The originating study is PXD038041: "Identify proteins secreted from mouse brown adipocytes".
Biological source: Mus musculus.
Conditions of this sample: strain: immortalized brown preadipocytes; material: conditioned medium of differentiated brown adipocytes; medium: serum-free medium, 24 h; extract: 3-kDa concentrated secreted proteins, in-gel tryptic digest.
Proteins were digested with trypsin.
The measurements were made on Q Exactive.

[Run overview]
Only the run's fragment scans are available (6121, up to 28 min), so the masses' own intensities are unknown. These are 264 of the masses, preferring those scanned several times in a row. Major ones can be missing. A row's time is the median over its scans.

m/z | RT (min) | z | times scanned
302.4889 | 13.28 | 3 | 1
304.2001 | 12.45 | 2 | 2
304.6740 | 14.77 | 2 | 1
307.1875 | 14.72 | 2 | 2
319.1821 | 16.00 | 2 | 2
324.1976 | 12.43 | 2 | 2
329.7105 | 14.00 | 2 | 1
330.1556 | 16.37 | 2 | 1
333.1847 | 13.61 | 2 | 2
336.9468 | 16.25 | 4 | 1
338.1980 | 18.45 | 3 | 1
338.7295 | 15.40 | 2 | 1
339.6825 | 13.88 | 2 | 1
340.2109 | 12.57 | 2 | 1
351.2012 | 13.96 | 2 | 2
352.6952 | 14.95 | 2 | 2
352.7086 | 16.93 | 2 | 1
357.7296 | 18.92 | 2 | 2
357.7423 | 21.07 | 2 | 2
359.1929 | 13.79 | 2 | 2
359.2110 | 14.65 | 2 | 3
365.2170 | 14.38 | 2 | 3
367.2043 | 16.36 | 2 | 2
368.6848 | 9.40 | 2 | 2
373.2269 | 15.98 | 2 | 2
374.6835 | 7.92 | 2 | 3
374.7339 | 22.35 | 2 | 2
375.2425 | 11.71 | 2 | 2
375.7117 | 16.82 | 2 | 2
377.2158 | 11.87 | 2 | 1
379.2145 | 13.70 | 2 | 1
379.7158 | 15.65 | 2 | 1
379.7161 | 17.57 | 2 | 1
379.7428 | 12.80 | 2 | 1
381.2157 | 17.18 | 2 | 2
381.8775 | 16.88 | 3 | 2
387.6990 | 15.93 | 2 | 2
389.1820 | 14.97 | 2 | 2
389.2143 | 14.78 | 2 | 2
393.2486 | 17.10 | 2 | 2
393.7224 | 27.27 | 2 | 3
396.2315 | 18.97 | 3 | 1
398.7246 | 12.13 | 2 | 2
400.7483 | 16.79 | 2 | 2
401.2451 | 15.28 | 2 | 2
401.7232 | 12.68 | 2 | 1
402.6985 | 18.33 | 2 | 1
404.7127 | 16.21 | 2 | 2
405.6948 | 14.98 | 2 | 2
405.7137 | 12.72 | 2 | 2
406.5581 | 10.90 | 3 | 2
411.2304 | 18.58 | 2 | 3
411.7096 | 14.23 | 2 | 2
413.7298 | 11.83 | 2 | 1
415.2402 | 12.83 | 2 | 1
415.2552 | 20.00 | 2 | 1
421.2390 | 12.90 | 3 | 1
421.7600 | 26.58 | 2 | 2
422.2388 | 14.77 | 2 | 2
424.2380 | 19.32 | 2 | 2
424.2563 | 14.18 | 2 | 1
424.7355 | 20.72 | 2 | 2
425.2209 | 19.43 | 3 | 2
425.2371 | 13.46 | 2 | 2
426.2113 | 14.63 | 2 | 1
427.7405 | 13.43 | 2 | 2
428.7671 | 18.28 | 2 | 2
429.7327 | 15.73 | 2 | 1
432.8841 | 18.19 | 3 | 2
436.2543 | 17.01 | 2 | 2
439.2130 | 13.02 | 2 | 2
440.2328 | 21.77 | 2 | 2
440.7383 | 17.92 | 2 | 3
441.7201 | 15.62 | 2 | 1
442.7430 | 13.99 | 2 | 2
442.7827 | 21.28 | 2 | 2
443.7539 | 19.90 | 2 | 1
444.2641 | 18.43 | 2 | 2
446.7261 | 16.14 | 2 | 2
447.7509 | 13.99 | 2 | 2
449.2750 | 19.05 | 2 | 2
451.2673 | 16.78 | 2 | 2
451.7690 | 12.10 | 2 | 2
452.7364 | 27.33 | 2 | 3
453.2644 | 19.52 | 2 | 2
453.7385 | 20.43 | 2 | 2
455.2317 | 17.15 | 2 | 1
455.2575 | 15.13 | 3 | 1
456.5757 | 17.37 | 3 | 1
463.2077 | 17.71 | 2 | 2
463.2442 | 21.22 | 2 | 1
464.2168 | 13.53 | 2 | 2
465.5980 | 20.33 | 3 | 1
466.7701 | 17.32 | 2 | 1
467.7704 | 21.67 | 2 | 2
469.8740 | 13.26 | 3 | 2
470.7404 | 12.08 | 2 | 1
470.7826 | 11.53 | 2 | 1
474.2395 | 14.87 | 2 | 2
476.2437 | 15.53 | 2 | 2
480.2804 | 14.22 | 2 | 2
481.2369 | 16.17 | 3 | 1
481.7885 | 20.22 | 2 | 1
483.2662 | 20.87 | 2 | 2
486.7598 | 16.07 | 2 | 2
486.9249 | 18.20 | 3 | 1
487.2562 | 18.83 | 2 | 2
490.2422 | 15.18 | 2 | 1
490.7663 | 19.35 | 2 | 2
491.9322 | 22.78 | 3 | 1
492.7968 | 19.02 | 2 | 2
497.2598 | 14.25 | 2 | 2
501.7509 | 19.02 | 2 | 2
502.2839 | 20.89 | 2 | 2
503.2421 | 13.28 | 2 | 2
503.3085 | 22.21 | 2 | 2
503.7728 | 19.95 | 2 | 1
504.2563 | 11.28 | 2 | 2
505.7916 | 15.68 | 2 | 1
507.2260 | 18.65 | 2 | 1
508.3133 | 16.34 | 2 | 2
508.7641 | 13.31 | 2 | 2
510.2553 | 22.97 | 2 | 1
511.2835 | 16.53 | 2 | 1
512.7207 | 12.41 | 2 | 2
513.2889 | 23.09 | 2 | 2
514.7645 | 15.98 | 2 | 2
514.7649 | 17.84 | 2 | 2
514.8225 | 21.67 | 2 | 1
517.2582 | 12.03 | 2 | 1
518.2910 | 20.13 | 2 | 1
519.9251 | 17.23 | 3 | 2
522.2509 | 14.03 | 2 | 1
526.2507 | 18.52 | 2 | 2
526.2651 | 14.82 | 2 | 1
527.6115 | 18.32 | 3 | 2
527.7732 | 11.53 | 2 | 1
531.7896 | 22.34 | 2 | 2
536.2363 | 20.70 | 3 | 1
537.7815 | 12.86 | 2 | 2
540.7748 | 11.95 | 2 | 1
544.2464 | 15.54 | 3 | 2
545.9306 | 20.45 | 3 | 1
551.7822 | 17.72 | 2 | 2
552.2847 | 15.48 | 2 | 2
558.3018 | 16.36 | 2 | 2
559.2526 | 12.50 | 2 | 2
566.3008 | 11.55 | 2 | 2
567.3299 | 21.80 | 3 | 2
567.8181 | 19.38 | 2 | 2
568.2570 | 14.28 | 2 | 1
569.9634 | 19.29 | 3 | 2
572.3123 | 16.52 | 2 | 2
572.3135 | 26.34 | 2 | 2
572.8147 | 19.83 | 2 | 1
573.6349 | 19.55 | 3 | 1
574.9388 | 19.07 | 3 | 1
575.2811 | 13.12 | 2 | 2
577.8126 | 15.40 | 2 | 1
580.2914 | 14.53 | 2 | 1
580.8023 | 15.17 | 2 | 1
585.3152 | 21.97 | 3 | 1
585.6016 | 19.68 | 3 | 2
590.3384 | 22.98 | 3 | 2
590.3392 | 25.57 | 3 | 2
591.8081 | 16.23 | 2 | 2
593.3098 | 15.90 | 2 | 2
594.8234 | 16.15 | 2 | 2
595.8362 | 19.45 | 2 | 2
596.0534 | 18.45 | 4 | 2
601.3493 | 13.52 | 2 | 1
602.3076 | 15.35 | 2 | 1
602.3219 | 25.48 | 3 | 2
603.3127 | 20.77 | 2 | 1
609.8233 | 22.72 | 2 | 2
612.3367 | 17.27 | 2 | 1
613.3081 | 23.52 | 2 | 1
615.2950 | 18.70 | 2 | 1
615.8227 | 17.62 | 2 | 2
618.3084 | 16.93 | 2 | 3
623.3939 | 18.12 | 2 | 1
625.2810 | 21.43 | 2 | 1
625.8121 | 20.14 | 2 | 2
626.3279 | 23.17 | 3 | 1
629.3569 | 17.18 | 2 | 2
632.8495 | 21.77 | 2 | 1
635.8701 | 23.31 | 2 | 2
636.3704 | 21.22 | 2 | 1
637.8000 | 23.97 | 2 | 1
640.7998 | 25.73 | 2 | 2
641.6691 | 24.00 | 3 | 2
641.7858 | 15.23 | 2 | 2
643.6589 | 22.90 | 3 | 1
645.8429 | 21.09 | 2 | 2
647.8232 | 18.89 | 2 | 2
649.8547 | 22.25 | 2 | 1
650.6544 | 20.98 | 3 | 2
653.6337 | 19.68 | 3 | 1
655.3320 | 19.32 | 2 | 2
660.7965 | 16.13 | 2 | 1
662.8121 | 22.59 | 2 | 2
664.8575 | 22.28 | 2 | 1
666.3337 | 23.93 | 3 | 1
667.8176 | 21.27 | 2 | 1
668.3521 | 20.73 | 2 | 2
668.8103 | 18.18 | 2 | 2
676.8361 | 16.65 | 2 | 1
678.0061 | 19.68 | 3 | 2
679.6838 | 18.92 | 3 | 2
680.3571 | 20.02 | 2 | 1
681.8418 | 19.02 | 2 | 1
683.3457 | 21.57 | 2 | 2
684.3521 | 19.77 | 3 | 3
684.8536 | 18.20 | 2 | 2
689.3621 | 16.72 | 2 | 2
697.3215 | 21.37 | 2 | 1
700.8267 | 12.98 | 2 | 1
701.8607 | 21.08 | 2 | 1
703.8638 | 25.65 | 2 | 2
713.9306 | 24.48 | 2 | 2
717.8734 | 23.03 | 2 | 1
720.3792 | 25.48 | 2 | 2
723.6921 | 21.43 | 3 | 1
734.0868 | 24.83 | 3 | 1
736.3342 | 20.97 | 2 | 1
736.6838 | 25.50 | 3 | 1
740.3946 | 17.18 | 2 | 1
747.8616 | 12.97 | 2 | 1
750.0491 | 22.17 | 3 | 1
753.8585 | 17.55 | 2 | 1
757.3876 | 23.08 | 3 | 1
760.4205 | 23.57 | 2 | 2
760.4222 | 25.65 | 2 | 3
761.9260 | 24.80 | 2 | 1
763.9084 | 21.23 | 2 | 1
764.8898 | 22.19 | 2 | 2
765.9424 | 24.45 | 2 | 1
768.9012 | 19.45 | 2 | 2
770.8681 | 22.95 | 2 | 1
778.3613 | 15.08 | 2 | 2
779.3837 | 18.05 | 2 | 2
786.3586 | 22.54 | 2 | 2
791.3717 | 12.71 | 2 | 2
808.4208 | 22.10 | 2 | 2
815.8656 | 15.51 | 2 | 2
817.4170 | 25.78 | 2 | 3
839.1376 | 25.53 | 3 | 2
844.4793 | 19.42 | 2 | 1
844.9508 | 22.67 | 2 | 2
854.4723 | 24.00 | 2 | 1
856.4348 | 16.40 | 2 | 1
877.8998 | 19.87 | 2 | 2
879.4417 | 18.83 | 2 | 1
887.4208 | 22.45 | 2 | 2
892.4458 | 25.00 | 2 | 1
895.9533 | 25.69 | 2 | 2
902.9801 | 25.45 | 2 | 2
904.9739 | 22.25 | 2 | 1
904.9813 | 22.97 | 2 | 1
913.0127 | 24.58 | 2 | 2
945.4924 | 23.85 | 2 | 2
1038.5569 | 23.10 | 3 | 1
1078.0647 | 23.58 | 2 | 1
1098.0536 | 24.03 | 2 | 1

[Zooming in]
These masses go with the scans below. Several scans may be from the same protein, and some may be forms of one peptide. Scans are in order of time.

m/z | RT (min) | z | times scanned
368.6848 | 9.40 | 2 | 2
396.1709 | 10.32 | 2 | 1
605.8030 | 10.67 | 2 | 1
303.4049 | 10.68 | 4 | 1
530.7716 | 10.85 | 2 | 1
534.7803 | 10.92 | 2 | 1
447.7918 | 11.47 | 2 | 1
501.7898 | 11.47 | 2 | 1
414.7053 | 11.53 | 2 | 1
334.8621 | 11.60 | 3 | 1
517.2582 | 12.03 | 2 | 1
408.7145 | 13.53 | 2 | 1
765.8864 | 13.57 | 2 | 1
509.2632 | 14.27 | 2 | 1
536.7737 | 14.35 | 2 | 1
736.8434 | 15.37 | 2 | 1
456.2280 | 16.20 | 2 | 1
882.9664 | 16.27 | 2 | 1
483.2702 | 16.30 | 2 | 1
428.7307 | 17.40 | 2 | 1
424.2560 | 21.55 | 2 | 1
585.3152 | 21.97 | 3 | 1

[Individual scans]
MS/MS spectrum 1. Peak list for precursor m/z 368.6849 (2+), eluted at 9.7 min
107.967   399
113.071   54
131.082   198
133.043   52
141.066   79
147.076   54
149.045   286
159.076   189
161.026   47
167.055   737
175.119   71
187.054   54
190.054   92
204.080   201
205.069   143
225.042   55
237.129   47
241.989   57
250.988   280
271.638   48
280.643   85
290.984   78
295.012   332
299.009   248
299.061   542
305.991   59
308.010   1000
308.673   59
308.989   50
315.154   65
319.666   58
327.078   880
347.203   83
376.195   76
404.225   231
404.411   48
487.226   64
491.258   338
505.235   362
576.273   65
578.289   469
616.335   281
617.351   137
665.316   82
Best candidate: ASSSGATR - 99%
Assignments: 131.08: a2, 141.07: b2-H2O, 159.08: b2, 175.12: y1, 237.13: y5-H2O 2+, 280.64: y6-H2O 2+, 347.20: y3, 404.23: y4, 491.26: y5, 578.29: y6, 665.32: y7

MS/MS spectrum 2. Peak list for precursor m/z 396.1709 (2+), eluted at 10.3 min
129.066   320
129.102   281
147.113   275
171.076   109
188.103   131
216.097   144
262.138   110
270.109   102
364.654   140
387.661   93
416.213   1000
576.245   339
Best candidate: NTC(cam)PGDK - 99%
Assignments: 129.10: y1-H2O, 147.11: y1, 188.10: a2, 216.10: b2, 262.14: y2, 270.11: internal PGD, 387.66: prec-NH3 2+, 416.21: y4, 576.25: y5

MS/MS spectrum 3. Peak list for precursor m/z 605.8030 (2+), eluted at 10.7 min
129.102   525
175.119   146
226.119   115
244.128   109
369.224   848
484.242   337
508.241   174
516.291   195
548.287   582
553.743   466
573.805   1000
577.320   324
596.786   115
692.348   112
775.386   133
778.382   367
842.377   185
Best candidate: DKKM(ox)DAHPPR - 99%
Assignments: 175.12: y1, 226.12: b2-H2O, 244.13: b2, 369.22: y3, 484.24: y8 2+, 516.29: y9-CH4SO 2+, 548.29: y9 2+, 573.81: prec-CH4SO 2+, 577.32: y5, 692.35: y6, 775.39: y7-CH4SO, 778.38: b7-CH4SO, 842.38: b7

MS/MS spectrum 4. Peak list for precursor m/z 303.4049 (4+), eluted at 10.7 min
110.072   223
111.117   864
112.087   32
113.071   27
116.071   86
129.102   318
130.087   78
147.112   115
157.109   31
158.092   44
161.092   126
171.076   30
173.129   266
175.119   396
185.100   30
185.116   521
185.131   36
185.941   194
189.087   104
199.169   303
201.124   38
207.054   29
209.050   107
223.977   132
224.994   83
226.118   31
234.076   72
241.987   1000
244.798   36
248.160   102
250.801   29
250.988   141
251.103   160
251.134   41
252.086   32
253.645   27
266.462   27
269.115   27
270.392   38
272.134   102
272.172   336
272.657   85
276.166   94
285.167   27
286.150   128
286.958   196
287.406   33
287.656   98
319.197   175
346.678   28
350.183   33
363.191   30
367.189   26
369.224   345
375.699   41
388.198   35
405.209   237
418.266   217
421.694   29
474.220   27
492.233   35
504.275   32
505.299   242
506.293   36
Best candidate: DKKM(ox)DAHPPR - 95%
Assignments: 110.07: Imm-H, 112.09: Imm-R-NH3, 157.11: y1-H2O, 158.09: y1-NH3, 175.12: y1, 185.12: y3 2+, 226.12: b2-H2O, 253.65: y4 2+, 272.17: y2, 287.41: prec-CH4SO 4+, 346.68: y6 2+, 369.22: y3, 421.69: b7 2+

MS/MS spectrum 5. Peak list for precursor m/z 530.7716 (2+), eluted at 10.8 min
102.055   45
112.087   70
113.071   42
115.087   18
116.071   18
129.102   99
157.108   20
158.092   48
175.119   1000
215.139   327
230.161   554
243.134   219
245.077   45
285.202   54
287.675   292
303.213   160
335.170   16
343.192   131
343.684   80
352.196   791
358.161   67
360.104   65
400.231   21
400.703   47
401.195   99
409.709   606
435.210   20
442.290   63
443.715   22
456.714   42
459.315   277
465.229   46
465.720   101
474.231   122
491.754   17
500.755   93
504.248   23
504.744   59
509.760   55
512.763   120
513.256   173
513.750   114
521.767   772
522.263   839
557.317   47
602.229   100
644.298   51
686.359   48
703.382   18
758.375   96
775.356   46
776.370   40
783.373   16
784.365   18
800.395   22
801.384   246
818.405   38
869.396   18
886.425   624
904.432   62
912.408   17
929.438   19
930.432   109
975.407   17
Best candidate: LEDEDRKR - 99%
Assignments: 102.06: Imm-E, 112.09: Imm-R-NH3, 157.11: y1-H2O, 158.09: y1-NH3, 175.12: y1, 215.14: a2, 243.13: b2, 245.08: internal ED, 285.20: y2-H2O, 287.68: y4 2+, 303.21: y2, 343.19: y5-H2O 2+, 343.68: y5-NH3 2+, 352.20: y5 2+, 358.16: b3, 360.10: internal DED, 400.23: internal DRK, 400.70: y6-H2O 2+, 401.20: y6-NH3 2+, 409.71: y6 2+, 442.29: y3-NH3, 443.72: b7 2+, 459.32: y3, 465.23: y7-H2O 2+, 465.72: y7-NH3 2+, 474.23: y7 2+, 521.77: prec-H2O 2+, 522.26: prec-NH3 2+, 557.32: y4-NH3, 602.23: b5, 686.36: y5-NH3, 703.38: y5, 800.40: y6-H2O, 801.38: y6-NH3, 818.41: y6, 869.40: b7-NH3, 886.43: b7, 929.44: y7-H2O, 930.43: y7-NH3

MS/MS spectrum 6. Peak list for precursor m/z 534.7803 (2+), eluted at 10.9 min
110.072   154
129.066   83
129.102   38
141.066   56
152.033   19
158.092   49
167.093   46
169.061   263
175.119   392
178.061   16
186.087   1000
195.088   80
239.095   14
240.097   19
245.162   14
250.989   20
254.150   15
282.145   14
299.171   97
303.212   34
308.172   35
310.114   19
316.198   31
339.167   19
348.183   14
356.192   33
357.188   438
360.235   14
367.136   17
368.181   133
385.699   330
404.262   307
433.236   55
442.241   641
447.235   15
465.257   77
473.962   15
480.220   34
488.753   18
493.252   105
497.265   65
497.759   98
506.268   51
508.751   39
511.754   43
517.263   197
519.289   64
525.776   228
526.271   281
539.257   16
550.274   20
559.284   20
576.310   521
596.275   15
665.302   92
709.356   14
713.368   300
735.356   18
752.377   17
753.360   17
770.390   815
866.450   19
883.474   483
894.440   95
Best candidate: GQLGHGDTKR - 99%
Assignments: 110.07: Imm-H, 158.09: a2, 167.09: internal GH-CO, 169.06: b2-NH3, 175.12: y1, 186.09: b2, 195.09: internal GH, 282.15: b3-NH3, 299.17: b3, 303.21: y2, 308.17: internal LGH, 310.11: internal HGD, 339.17: b4-NH3, 348.18: y6-H2O 2+, 356.19: b4, 357.19: y6 2+, 367.14: internal GHGD, 385.70: y7 2+, 404.26: y3, 433.24: y8-H2O 2+, 442.24: y8 2+, 465.26: a5, 493.25: b5, 497.27: y9-H2O 2+, 497.76: y9-NH3 2+, 506.27: y9 2+, 519.29: y4, 525.78: prec-H2O 2+, 526.27: prec-NH3 2+, 550.27: b6, 559.28: y5-NH3, 576.31: y5, 665.30: b7, 713.37: y6, 752.38: y7-H2O, 753.36: y7-NH3, 770.39: y7, 866.45: y8-NH3, 883.47: y8, 894.44: b9

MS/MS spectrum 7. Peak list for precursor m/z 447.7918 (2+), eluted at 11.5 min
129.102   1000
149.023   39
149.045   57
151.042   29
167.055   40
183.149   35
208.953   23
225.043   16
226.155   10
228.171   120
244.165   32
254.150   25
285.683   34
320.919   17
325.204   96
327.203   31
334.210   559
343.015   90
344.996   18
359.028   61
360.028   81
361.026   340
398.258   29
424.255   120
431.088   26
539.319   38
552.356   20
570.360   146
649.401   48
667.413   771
Best candidate: VKPPTKPK - 95%
Assignments: 129.10: y1-H2O, 226.16: y2-H2O, 228.17: b2, 244.17: y2, 285.68: y5 2+, 325.20: y6-H2O 2+, 327.20: internal PTK, 334.21: y6 2+, 398.26: y7 2+, 424.26: internal KPPT, 552.36: y5-H2O, 570.36: y5, 649.40: y6-H2O, 667.41: y6

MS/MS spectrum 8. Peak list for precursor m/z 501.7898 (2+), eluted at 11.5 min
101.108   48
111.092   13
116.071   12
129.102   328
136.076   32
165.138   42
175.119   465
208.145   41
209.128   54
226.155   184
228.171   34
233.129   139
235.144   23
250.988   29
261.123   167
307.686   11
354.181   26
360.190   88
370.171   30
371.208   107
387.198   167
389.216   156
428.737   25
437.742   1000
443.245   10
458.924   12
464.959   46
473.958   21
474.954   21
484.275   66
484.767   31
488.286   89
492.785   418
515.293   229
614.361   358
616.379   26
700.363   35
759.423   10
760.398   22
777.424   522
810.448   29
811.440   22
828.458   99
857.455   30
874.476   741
Best candidate: KPYVKPDR - 99%
Assignments: 101.11: a1, 136.08: Imm-Y, 175.12: y1, 208.15: b2-H2O, 209.13: b2-NH3, 226.16: b2, 228.17: internal VK, 233.13: internal PY-CO, 261.12: internal PY, 307.69: y5 2+, 360.19: internal PYV, 370.17: y3-NH3, 371.21: b3-H2O, 387.20: y3, 389.22: b3, 428.74: y7-H2O 2+, 437.74: y7 2+, 488.29: b4, 492.79: prec-H2O 2+, 515.29: y4, 614.36: y5, 616.38: b5, 700.36: internal PYVKPD, 760.40: y6-NH3, 777.42: y6, 810.45: b7-H2O, 811.44: b7-NH3, 828.46: b7, 857.46: y7-NH3, 874.48: y7

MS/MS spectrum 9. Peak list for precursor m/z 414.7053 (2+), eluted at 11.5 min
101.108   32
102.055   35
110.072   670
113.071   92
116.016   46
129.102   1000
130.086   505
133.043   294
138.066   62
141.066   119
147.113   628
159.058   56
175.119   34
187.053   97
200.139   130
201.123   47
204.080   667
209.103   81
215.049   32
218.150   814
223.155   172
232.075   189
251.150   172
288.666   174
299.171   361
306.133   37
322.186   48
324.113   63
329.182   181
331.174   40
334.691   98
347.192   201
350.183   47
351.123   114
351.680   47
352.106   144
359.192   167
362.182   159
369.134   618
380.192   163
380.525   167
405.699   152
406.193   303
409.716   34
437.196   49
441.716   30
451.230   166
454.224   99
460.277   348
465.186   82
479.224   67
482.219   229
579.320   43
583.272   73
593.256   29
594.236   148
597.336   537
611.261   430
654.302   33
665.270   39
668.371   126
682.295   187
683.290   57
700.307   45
Best candidate: C(cam)AHIEAK - 99%
Assignments: 101.11: Imm-K, 102.06: Imm-E, 110.07: Imm-H, 129.10: y1-H2O, 130.09: y1-NH3, 133.04: a1, 147.11: y1, 200.14: y2-H2O, 201.12: y2-NH3, 204.08: a2, 209.10: internal AH, 218.15: y2, 223.16: internal HI-CO, 232.08: b2, 251.15: internal HI, 299.17: y5 2+, 306.13: b5 2+, 322.19: internal AHI, 329.18: y3-H2O, 334.69: y6 2+, 347.19: y3, 351.12: b3-H2O, 362.18: internal HIE-H2O, 369.13: b3, 380.19: internal HIE, 405.70: prec-H2O 2+, 406.19: prec-NH3 2+, 451.23: internal AHIE, 454.22: a4, 460.28: y4, 482.22: b4, 579.32: y5-H2O, 593.26: b5-H2O, 597.34: y5, 611.26: b5, 654.30: a6, 668.37: y6, 682.30: b6

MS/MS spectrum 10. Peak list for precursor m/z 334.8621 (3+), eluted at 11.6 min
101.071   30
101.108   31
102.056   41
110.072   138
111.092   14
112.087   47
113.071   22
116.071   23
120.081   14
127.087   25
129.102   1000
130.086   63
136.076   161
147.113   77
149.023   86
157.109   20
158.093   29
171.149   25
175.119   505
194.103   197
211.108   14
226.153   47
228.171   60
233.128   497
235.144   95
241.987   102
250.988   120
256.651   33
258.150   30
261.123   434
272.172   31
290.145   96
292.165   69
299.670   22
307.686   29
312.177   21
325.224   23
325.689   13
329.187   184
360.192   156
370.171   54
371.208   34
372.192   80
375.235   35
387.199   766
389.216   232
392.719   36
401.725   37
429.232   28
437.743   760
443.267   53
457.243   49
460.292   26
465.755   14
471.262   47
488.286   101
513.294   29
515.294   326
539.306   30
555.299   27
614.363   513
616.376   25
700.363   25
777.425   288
The same neutral mass as scan 8, in a different charge state and at about the same time. Recurring here: scan 8's b5, y1, y3, y4, y5, y5 2+, y6 and y7 2+.
Best candidate: KPYVKPDR - 99%
Assignments: 101.11: a1, 112.09: Imm-R-NH3, 136.08: Imm-Y, 157.11: y1-H2O, 158.09: y1-NH3, 175.12: y1, 194.10: y3 2+, 226.15: b2, 228.17: internal VK, 233.13: internal PY-CO, 258.15: y4 2+, 261.12: internal PY, 290.15: y2, 292.17: y7 3+, 307.69: y5 2+, 325.22: internal VKP, 329.19: prec-NH3 3+, 360.19: internal PYV, 370.17: y3-NH3, 371.21: b3-H2O, 372.19: b3-NH3, 387.20: y3, 389.22: b3, 429.23: y7-NH3 2+, 437.74: y7 2+, 460.29: a4, 471.26: b4-NH3, 488.29: b4, 515.29: y4, 614.36: y5, 616.38: b5, 700.36: internal PYVKPD, 777.43: y6

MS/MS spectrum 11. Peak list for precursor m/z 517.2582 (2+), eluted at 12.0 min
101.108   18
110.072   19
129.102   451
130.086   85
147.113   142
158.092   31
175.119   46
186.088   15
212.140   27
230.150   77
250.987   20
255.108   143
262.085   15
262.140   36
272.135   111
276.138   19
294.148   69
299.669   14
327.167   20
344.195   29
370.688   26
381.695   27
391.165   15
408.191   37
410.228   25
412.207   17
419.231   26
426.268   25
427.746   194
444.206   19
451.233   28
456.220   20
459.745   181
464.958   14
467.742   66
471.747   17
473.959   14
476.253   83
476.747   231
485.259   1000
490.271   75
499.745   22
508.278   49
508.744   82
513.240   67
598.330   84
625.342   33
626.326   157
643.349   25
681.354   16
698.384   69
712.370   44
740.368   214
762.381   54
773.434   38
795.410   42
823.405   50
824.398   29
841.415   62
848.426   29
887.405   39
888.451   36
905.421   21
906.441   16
Best candidate: DRPSGINM(ox)K - 99%
Assignments: 101.11: Imm-K, 129.10: y1-H2O, 130.09: y1-NH3, 147.11: y1, 230.15: y2-CH4SO, 255.11: b2-NH3, 272.14: b2, 276.14: y2-H2O, 294.15: y2, 344.20: y3-CH4SO, 370.69: b7 2+, 381.70: y7 2+, 391.17: y3-NH3, 408.19: y3, 427.75: y8-CH4SO 2+, 444.21: b8 2+, 451.23: y8-NH3 2+, 456.22: b4, 459.75: y8 2+, 485.26: prec-CH4SO 2+, 508.74: prec-NH3 2+, 513.24: b5, 598.33: a6, 626.33: b6, 698.38: y7-CH4SO, 712.37: a7, 740.37: b7, 762.38: y7, 823.41: b8-CH4SO, 887.41: b8

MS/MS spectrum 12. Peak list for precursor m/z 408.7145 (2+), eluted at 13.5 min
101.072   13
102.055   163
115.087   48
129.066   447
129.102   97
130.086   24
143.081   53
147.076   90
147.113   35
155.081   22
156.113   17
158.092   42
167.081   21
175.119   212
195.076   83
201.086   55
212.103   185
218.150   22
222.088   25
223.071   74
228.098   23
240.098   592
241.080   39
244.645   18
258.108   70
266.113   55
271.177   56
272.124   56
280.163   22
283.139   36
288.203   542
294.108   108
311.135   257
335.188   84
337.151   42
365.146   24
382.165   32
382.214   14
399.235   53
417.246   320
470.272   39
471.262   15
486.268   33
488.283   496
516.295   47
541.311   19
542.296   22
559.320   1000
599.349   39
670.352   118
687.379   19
Best candidate: EQAAELR - 99%
Assignments: 101.07: Imm-Q, 102.06: a1, 115.09: internal AA-CO, 143.08: internal AA, 158.09: y1-NH3, 175.12: y1, 201.09: internal AE, 240.10: b2-H2O, 241.08: b2-NH3, 244.65: y4 2+, 258.11: b2, 271.18: y2-NH3, 272.12: internal AAE, 280.16: y5 2+, 288.20: y2, 311.14: b3-H2O, 335.19: y6-H2O 2+, 399.24: y3-H2O, 417.25: y3, 470.27: y4-H2O, 488.28: y4, 541.31: y5-H2O, 542.30: y5-NH3, 559.32: y5, 670.35: y6-NH3, 687.38: y6

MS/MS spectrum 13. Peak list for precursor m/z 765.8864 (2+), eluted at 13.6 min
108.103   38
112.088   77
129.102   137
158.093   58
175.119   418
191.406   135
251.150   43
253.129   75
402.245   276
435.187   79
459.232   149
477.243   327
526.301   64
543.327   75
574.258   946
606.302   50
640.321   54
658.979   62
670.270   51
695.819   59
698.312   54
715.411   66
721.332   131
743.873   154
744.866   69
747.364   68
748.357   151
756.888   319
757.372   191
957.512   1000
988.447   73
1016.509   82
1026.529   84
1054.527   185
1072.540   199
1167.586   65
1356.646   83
Best candidate: GGTSRDGGQTAPASIR - 90%
Assignments: 112.09: Imm-R-NH3, 158.09: y1-NH3, 175.12: y1, 459.23: b5, 526.30: y5-NH3, 543.33: y5, 574.26: b6, 715.41: y7, 756.89: prec-H2O 2+, 757.37: prec-NH3 2+, 957.51: y10, 988.45: b11, 1054.53: y11-H2O, 1072.54: y11, 1356.65: b15

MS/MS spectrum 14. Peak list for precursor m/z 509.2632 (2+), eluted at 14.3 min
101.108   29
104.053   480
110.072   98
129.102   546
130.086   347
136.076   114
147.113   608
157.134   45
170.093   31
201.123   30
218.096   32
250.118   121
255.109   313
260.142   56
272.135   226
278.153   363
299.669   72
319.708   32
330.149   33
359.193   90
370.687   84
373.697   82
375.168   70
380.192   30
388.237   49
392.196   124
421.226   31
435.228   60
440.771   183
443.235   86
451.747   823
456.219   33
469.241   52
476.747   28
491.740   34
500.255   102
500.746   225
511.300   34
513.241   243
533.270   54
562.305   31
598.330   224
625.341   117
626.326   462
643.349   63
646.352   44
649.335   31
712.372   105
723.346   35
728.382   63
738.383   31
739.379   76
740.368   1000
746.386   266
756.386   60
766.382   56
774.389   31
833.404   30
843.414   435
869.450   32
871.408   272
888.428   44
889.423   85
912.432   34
Against scan 11, this peptide measures about 15.99 Da lighter. Recurring here: that scan's b2, b4, b5, b6, b7, b7 2+ and y1. Shifted by that mass, divided by the ion's charge: that scan's b8 to 871.41, y2 to 278.15, y3 to 392.20, y7 to 746.39, y7 2+ to 373.70.
Best candidate: DRPSGINMK - 99%
Assignments: 101.11: Imm-K, 104.05: Imm-M, 129.10: y1-H2O, 130.09: y1-NH3, 147.11: y1, 255.11: b2-NH3, 260.14: y2-H2O, 272.14: b2, 278.15: y2, 370.69: b7 2+, 373.70: y7 2+, 375.17: y3-NH3, 392.20: y3, 443.24: y8-NH3 2+, 451.75: y8 2+, 456.22: b4, 469.24: internal PSGIN, 500.26: prec-H2O 2+, 500.75: prec-NH3 2+, 513.24: b5, 562.31: y5, 598.33: a6, 626.33: b6, 649.34: y6, 712.37: a7, 723.35: b7-NH3, 728.38: y7-H2O, 740.37: b7, 746.39: y7, 843.41: a8, 871.41: b8

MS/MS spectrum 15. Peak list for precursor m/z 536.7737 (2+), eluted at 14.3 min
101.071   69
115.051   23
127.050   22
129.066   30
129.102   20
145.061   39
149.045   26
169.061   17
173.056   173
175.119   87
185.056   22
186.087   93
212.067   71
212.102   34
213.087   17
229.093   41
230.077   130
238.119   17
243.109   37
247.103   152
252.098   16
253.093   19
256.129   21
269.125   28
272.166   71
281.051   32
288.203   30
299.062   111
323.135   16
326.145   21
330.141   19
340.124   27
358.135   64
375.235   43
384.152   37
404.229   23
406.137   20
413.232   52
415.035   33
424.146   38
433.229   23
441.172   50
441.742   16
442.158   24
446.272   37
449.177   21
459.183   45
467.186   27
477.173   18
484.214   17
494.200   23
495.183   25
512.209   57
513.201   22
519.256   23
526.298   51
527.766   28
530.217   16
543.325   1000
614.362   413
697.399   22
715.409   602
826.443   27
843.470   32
Relative to scan 13, the neutral mass is about 458.23 Da lighter. Recurring here: scan 13's y1, y5 and y7. Moved by the same mass: that scan's b11 to 530.22 (b6 here).
Best candidate: DGGQTAPASIR - 99%
Assignments: 101.07: Imm-Q, 115.05: internal GG, 145.06: a2, 173.06: b2, 175.12: y1, 186.09: internal GQ, 212.07: b3-H2O, 230.08: b3, 238.12: internal PAS-H2O, 243.11: internal GGQ, 256.13: internal PAS, 272.17: y5 2+, 288.20: y2, 330.14: a4, 340.12: b4-H2O, 358.14: b4, 375.24: y3, 413.23: y8-H2O 2+, 441.17: b5-H2O, 441.74: y9-H2O 2+, 442.16: b5-NH3, 446.27: y4, 459.18: b5, 512.21: b6-H2O, 526.30: y5-NH3, 527.77: prec-H2O 2+, 530.22: b6, 543.33: y5, 614.36: y6, 697.40: y7-H2O, 715.41: y7, 826.44: y8-NH3, 843.47: y8

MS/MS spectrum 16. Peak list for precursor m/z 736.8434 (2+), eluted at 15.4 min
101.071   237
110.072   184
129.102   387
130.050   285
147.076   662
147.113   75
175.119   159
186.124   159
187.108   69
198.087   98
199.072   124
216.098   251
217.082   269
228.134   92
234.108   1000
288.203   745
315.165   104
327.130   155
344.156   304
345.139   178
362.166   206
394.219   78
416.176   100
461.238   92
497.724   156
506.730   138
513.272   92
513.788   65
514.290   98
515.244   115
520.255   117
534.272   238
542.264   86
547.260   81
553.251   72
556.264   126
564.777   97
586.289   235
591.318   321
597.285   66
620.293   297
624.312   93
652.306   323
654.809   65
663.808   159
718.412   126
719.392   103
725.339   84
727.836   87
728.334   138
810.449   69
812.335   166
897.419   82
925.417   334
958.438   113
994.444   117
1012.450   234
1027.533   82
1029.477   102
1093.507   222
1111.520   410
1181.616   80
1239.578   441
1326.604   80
Best candidate: GKDDVHC(cam)LSVQSQ - 99%
Assignments: 101.07: Imm-Q, 110.07: Imm-H, 130.05: y1-NH3, 147.08: y1, 186.12: b2, 187.11: internal SV, 216.10: y2-H2O, 217.08: y2-NH3, 228.13: internal VQ, 234.11: y2, 315.17: internal SVQ, 344.16: y3-H2O, 345.14: y3-NH3, 362.17: y3, 416.18: b4, 461.24: y4, 497.72: b9-H2O 2+, 506.73: b9 2+, 515.24: b5, 520.26: y9-H2O 2+, 547.26: b10-H2O 2+, 556.26: b10 2+, 620.29: b11 2+, 624.31: a6, 652.31: b6, 654.81: b12-H2O 2+, 663.81: b12 2+, 727.84: prec-H2O 2+, 728.33: prec-NH3 2+, 812.34: b7, 897.42: a8, 925.42: b8, 958.44: y8, 994.44: b9-H2O, 1012.45: b9, 1093.51: b10-H2O, 1111.52: b10, 1239.58: b11, 1326.60: b12

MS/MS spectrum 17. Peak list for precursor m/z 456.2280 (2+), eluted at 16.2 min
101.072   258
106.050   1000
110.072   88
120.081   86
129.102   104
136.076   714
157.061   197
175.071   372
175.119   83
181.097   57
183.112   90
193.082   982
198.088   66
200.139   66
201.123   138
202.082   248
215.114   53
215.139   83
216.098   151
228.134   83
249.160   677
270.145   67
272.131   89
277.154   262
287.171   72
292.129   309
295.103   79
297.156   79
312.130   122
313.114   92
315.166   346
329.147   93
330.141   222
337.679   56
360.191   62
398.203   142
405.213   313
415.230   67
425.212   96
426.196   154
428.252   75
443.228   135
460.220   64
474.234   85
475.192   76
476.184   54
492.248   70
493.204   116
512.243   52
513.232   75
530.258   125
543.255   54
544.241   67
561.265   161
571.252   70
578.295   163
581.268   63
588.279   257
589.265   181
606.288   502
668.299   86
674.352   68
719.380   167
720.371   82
Best candidate: IYQSNISS - 99%
Assignments: 101.07: Imm-Q, 106.05: y1, 136.08: Imm-Y, 175.07: y2-H2O, 183.11: internal IS-H2O, 193.08: y2, 198.09: internal QS-H2O, 200.14: internal NI-CO, 201.12: internal IS, 202.08: internal SN, 216.10: internal QS, 228.13: internal NI, 249.16: a2, 277.15: b2, 292.13: internal YQ, 297.16: internal SNI-H2O, 312.13: internal QSN-H2O, 315.17: internal SNI, 330.14: internal QSN, 405.21: b3, 443.23: internal QSNI, 474.23: b4-H2O, 492.25: b4, 493.20: internal YQSN, 578.30: a5, 588.28: b5-H2O, 589.27: b5-NH3, 606.29: b5, 719.38: b6

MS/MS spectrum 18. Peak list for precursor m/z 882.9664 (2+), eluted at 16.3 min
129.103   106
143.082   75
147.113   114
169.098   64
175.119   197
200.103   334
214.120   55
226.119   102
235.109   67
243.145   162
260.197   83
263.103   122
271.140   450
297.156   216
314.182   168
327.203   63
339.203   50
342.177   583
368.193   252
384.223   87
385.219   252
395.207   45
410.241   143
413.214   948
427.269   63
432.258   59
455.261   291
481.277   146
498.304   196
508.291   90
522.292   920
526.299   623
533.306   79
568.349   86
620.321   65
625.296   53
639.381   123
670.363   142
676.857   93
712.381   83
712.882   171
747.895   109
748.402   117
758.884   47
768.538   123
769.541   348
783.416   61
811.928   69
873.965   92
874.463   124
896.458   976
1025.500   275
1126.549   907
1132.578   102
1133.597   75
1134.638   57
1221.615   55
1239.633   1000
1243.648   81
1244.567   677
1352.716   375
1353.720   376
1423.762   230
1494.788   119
Best candidate: AAGAAAIITEPEHTKER - 99%
Assignments: 143.08: b2, 175.12: y1, 200.10: b3, 214.12: internal AAA, 243.15: a4, 271.14: b4, 314.18: a5, 327.20: internal AAAI, 342.18: b5, 385.22: a6, 395.21: b6-H2O, 413.21: b6, 432.26: y3, 498.30: a7, 508.29: b7-H2O, 526.30: b7, 533.31: y4, 620.32: y10 2+, 639.38: b8, 670.36: y5, 676.86: y11 2+, 712.38: y12 2+, 747.90: y13 2+, 748.40: y13 2+ iso1, 783.42: y14 2+, 811.93: y15 2+, 873.97: prec-H2O 2+, 874.46: prec-H2O 2+ iso1, 896.46: y7, 1025.50: y8, 1126.55: y9, 1221.62: y10-H2O, 1239.63: y10, 1352.72: y11, 1353.72: y11 iso1, 1423.76: y12, 1494.79: y13

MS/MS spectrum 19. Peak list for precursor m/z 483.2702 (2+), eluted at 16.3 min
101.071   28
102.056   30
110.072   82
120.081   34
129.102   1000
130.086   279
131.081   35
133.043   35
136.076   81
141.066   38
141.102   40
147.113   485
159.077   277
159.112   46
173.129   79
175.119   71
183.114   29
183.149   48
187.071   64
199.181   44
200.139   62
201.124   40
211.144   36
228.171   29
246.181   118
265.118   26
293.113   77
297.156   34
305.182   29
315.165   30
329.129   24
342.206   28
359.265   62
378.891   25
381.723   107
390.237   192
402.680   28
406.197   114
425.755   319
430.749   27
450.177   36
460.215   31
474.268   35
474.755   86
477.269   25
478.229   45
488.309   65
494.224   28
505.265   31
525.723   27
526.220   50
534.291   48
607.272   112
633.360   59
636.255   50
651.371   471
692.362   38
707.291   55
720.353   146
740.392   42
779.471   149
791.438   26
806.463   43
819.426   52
Best candidate: DAKYELVK - 99%
Assignments: 102.06: Imm-E, 129.10: y1-H2O, 130.09: y1-NH3, 136.08: Imm-Y, 147.11: y1, 159.08: a2, 187.07: b2, 200.14: internal AK, 228.17: y2-H2O, 246.18: y2, 265.12: internal YE-CO, 293.11: internal YE, 297.16: b3-H2O, 315.17: b3, 359.27: y3, 381.72: y6-NH3 2+, 390.24: y6 2+, 406.20: internal YEL, 425.76: y7 2+, 460.22: b4-H2O, 474.27: prec-H2O 2+, 474.76: prec-NH3 2+, 478.23: b4, 488.31: y4, 505.27: internal YELV, 534.29: internal KYEL, 607.27: b5, 633.36: y5-H2O, 651.37: y5, 692.36: a6, 720.35: b6, 779.47: y6, 819.43: b7

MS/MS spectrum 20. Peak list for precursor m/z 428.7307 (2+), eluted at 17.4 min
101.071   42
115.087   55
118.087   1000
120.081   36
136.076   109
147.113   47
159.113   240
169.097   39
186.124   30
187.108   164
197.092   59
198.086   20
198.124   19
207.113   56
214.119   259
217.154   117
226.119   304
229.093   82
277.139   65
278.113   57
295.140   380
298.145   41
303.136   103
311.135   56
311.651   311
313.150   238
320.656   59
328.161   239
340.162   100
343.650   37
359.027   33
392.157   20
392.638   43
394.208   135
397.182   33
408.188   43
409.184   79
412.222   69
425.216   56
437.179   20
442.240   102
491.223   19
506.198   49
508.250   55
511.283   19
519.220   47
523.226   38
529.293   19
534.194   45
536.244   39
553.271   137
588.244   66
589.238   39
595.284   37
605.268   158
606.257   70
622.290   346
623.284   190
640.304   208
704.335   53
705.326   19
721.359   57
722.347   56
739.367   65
Best candidate: VNNPQSVV - 99%
Assignments: 101.07: Imm-Q, 118.09: y1, 159.11: internal SV-CO, 169.10: internal SV-H2O, 186.12: a2, 187.11: internal SV, 197.09: b2-NH3, 198.12: internal PQ-CO, 214.12: b2, 217.15: y2, 226.12: internal PQ, 229.09: internal NN, 295.14: internal PQS-H2O, 311.14: b3-NH3, 313.15: internal PQS, 328.16: b3, 340.16: internal NPQ, 408.19: b4-NH3, 412.22: internal PQSV, 425.22: b4, 511.28: y5-H2O, 529.29: y5, 536.24: b5-NH3, 553.27: b5, 622.29: b6-H2O, 623.28: b6-NH3, 640.30: b6, 721.36: b7-H2O, 722.35: b7-NH3, 739.37: b7

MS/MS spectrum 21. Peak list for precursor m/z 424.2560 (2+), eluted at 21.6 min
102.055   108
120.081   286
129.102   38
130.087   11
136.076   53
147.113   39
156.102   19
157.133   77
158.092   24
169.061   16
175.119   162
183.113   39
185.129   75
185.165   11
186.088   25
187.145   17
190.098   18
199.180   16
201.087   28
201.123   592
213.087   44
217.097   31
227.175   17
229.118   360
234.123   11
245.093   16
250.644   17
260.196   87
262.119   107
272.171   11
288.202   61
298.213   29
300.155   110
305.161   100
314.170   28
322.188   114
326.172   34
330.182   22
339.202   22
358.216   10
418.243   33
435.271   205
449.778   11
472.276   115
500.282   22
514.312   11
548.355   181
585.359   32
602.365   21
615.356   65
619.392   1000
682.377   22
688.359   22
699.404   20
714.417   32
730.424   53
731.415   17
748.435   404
Best candidate: VEALIFR - 99%
Assignments: 102.06: Imm-E, 120.08: Imm-F, 157.13: internal AL-CO, 158.09: y1-NH3, 175.12: y1, 185.13: internal AL, 199.18: internal LI-CO, 201.09: internal EA, 201.12: a2, 227.18: internal LI, 229.12: b2, 298.21: internal ALI, 300.16: b3, 305.16: y2-NH3, 314.17: internal EAL, 322.19: y2, 418.24: y3-NH3, 435.27: y3, 548.36: y4, 602.37: y5-NH3, 619.39: y5, 730.42: y6-H2O, 731.42: y6-NH3, 748.44: y6

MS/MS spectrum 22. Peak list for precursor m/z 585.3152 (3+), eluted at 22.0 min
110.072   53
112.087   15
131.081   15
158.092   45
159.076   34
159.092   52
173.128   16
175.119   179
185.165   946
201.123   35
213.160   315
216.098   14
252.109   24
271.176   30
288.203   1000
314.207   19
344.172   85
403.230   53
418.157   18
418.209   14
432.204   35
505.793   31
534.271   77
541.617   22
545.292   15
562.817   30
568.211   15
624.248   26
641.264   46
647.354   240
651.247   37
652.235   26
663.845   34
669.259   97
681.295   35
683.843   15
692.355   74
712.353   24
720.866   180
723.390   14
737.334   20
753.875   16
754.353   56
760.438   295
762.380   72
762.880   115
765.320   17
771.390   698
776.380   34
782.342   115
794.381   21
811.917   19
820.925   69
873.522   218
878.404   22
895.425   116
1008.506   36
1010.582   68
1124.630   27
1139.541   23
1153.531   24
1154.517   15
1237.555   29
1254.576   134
Best candidate: IVTGGSDNHLILMDLR - 99%
Assignments: 110.07: Imm-H, 112.09: Imm-R-NH3, 131.08: internal TG-CO, 158.09: y1-NH3, 159.08: internal TG, 173.13: internal VT-CO, 175.12: y1, 185.17: a2, 201.12: internal VT, 213.16: b2, 216.10: internal TGG, 252.11: internal NH, 271.18: y2-NH3, 288.20: y2, 314.21: b3, 403.23: y3, 432.20: b9-H2O 2+, 505.79: y8 2+, 534.27: y4, 545.29: b11-H2O 2+, 562.82: y9 2+, 647.35: y5, 663.85: y11 2+, 683.84: y12-NH3 2+, 692.36: y12 2+, 712.35: y13-NH3 2+, 720.87: y13 2+, 760.44: y6, 762.38: y14-H2O 2+, 762.88: y14-NH3 2+, 771.39: y14 2+, 811.92: y15-H2O 2+, 820.93: y15 2+, 873.52: y7, 1010.58: y8, 1124.63: y9

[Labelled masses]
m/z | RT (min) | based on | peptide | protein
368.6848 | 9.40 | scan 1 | ASSSGATR | Gsn
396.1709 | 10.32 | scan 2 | NTC(cam)PGDK | Shmt1
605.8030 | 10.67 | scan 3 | DKKM(ox)DAHPPR | Gsn
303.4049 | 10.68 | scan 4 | DKKM(ox)DAHPPR | Gsn
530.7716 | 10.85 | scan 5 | LEDEDRKR | Agt
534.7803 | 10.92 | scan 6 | GQLGHGDTKR | Rcc2
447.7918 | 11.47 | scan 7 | VKPPTKPK | Pcolce
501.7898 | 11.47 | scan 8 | KPYVKPDR | Scrn3
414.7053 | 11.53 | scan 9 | C(cam)AHIEAK | Nap1l4
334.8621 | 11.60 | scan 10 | KPYVKPDR | Scrn3
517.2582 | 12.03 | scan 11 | DRPSGINM(ox)K | Scrn3
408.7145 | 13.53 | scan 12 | EQAAELR | Psmd5
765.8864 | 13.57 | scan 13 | GGTSRDGGQTAPASIR | Gsn
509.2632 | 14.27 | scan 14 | DRPSGINMK | Scrn3
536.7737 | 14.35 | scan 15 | DGGQTAPASIR | Gsn
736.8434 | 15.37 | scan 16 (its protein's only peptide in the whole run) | GKDDVHC(cam)LSVQSQ | Igfbp3 (rests on one peptide)
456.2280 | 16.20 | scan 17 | IYQSNISS | Scrn3
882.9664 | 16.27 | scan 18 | AAGAAAIITEPEHTKER | Rcc2
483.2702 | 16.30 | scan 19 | DAKYELVK | Psmd5
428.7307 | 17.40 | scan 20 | VNNPQSVV | Agt
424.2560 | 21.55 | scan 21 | VEALIFR | Agt
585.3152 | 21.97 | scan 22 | IVTGGSDNHLILMDLR | Shmt1

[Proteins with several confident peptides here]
- Scans 1, 3, 4, 13 and 15: 4 peptides of Gelsolin (Gsn, P13020). These scans cover residues 547-562, 568-575 and 657-666 of its 780 residues.
- Scans 2 and 22: 2 peptides of Serine hydroxymethyltransferase, cytosolic (Shmt1, P50431). These scans cover residues 343-358 and 381-387 of its 478 residues.
- Scans 5, 20 and 21: 3 peptides of Angiotensinogen (Agt, P11859). These scans cover residues 86-93, 347-353 and 470-477 of its 477 residues.
- Scans 6 and 18: 2 peptides of Protein RCC2 (Rcc2, Q8BK67). These scans cover residues 76-92 and 178-187 of its 520 residues.
- Scans 8, 10, 11, 14 and 17: 3 peptides of Secernin-3 (Scrn3, Q3TMH2). These scans cover residues 263-271, 336-343 and 411-418 of its 418 residues.
- Scans 12 and 19: 2 peptides of 26S proteasome non-ATPase regulatory subunit 5 (Psmd5, Q8BJY1). These scans cover residues 39-45 and 454-461 of its 504 residues.